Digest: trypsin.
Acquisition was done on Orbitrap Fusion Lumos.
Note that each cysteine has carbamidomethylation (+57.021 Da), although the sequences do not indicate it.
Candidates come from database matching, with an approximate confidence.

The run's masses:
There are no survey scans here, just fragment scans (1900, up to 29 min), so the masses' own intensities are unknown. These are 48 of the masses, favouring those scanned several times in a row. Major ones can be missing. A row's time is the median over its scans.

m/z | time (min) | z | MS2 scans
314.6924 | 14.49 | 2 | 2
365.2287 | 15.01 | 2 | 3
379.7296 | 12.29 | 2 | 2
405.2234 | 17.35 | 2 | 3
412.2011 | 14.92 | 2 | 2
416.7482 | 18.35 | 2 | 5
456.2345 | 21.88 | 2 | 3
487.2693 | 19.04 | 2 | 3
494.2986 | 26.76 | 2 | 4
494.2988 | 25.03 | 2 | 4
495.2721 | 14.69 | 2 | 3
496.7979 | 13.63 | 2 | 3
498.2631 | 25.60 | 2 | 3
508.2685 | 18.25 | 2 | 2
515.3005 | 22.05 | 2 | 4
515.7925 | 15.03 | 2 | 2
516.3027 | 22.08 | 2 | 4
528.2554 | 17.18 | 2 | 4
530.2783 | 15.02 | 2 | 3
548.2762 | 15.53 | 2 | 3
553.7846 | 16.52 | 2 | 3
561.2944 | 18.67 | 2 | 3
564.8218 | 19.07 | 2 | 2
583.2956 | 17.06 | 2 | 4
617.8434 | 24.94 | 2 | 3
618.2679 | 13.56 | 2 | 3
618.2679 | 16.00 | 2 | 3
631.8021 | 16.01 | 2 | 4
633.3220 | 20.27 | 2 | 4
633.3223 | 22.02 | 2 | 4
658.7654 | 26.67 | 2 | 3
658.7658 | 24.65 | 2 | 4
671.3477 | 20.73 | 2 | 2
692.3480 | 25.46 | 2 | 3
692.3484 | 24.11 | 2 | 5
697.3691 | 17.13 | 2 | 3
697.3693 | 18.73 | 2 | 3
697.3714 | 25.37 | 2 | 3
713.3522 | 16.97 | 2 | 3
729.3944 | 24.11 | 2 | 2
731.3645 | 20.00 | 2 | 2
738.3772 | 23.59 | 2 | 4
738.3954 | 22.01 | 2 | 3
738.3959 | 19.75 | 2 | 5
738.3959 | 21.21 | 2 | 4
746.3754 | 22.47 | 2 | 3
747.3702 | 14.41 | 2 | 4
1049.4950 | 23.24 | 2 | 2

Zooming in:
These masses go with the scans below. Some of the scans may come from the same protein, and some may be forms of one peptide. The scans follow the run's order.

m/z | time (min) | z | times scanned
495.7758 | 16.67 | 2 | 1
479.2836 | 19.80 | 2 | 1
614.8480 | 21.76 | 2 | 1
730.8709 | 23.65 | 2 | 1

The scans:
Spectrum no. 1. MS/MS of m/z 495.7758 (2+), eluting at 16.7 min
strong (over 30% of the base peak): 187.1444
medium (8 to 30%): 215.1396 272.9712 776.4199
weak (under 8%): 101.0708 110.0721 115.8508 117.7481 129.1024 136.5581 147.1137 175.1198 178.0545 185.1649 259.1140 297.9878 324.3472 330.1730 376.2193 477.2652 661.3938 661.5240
Leading candidate: TIDAITSAAK [secure, 99%]
Annotated peaks:
| m/z | ion |
|---|---|
| 129.1024 | y1-18 |
| 147.1137 | y1 |
| 187.1444 | a2 |
| 215.1396 | b2 |
| 376.2193 | y4 |
| 477.2652 | y5 |
| 661.3938 | y7 |
| 776.4199 | y8 |

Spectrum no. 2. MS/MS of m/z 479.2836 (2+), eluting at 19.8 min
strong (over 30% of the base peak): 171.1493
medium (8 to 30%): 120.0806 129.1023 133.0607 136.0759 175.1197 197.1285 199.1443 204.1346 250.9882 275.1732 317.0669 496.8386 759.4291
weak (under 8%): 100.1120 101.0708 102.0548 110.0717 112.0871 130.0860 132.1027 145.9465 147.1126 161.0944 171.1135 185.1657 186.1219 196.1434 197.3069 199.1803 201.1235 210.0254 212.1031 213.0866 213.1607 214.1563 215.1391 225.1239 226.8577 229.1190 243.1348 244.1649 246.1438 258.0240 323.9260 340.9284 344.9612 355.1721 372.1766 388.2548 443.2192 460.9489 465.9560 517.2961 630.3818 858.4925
Leading candidate: VVEIELAGK [secure, 99%]
Annotated peaks:
| m/z | ion |
|---|---|
| 102.0548 | E immonium |
| 129.1023 | y1-18 |
| 130.0860 | y1-17 |
| 147.1126 | y1 |
| 171.1493 | a2 |
| 186.1219 | y2-18 |
| 199.1443 | b2 |
| 201.1235 | internal-VE-28 |
| 204.1346 | y2 |
| 215.1391 | internal-EI-28 |
| 225.1239 | internal-EI-18 |
| 229.1190 | internal-VE |
| 243.1348 | internal-EI |
| 275.1732 | y3 |
| 372.1766 | internal-EIE |
| 388.2548 | y4 |
| 517.2961 | y5 |
| 630.3818 | y6 |
| 759.4291 | y7 |
| 858.4925 | y8 |

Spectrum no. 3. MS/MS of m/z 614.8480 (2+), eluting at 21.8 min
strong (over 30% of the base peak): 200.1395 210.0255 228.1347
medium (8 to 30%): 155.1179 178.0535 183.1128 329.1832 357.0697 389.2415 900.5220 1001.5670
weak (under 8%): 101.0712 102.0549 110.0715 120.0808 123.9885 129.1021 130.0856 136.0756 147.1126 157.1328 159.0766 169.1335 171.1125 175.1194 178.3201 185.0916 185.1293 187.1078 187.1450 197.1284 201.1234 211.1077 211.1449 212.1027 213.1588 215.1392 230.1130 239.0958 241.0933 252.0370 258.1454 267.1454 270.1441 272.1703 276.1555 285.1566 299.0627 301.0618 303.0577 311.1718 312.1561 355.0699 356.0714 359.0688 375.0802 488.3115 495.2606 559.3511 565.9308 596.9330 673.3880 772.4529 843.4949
Leading candidate: NLTGAVNAVIEK [secure, 99%]
Annotated peaks:
| m/z | ion |
|---|---|
| 102.0549 | E immonium |
| 129.1021 | y1-18 |
| 130.0856 | y1-17 |
| 147.1126 | y1 |
| 159.0766 | internal-TG |
| 171.1125 | internal-AV |
| 187.1450 | internal-LT-28 |
| 197.1284 | internal-LT-18 |
| 200.1395 | a2 |
| 211.1077 | b2-17 |
| 212.1027 | internal-TGA-18 |
| 213.1588 | internal-VI |
| 215.1392 | internal-LT |
| 228.1347 | b2 |
| 230.1130 | internal-TGA |
| 258.1454 | y2-18 |
| 276.1555 | y2 |
| 285.1566 | internal-AVN |
| 311.1718 | b3-18 |
| 312.1561 | b3-17 |
| 329.1832 | b3 |
| 389.2415 | y3 |
| 488.3115 | y4 |
| 559.3511 | y5 |
| 673.3880 | y6 |
| 772.4529 | y7 |
| 843.4949 | y8 |
| 900.5220 | y9 |
| 1001.5670 | y10 |

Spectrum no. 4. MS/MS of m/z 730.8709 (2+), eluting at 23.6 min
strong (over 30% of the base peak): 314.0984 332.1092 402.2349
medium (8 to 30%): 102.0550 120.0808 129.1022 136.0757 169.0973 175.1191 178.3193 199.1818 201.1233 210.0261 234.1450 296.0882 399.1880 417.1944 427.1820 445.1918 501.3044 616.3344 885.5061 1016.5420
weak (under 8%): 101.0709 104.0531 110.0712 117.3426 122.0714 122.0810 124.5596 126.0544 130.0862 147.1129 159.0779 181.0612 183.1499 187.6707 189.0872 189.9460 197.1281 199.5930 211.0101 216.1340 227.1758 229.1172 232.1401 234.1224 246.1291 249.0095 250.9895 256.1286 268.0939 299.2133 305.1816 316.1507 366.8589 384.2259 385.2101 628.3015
Leading candidate: ESDIMGVLDVPASK [secure, 99%]
Annotated peaks:
| m/z | ion |
|---|---|
| 102.0550 | a1 |
| 104.0531 | M immonium |
| 129.1022 | y1-18 |
| 130.0862 | y1-17 |
| 147.1129 | y1 |
| 159.0779 | internal-AS |
| 169.0973 | internal-PA |
| 189.0872 | a2 |
| 197.1281 | internal-VP |
| 201.1233 | internal-DI-28 |
| 216.1340 | y2-18 |
| 229.1172 | internal-DI |
| 234.1450 | y2 |
| 256.1286 | internal-PAS |
| 305.1816 | y3 |
| 314.0984 | b3-18 |
| 316.1507 | internal-SDI |
| 332.1092 | b3 |
| 384.2259 | y4-18 |
| 385.2101 | y4-17 |
| 402.2349 | y4 |
| 427.1820 | b4-18 |
| 445.1918 | b4 |
| 501.3044 | y5 |
| 616.3344 | y6 |
| 885.5061 | y9 |
| 1016.5420 | y10 |

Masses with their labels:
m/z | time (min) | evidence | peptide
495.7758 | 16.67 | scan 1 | TIDAITSAAK
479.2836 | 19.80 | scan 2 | VVEIELAGK
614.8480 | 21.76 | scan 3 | NLTGAVNAVIEK
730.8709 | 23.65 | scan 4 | ESDIMGVLDVPASK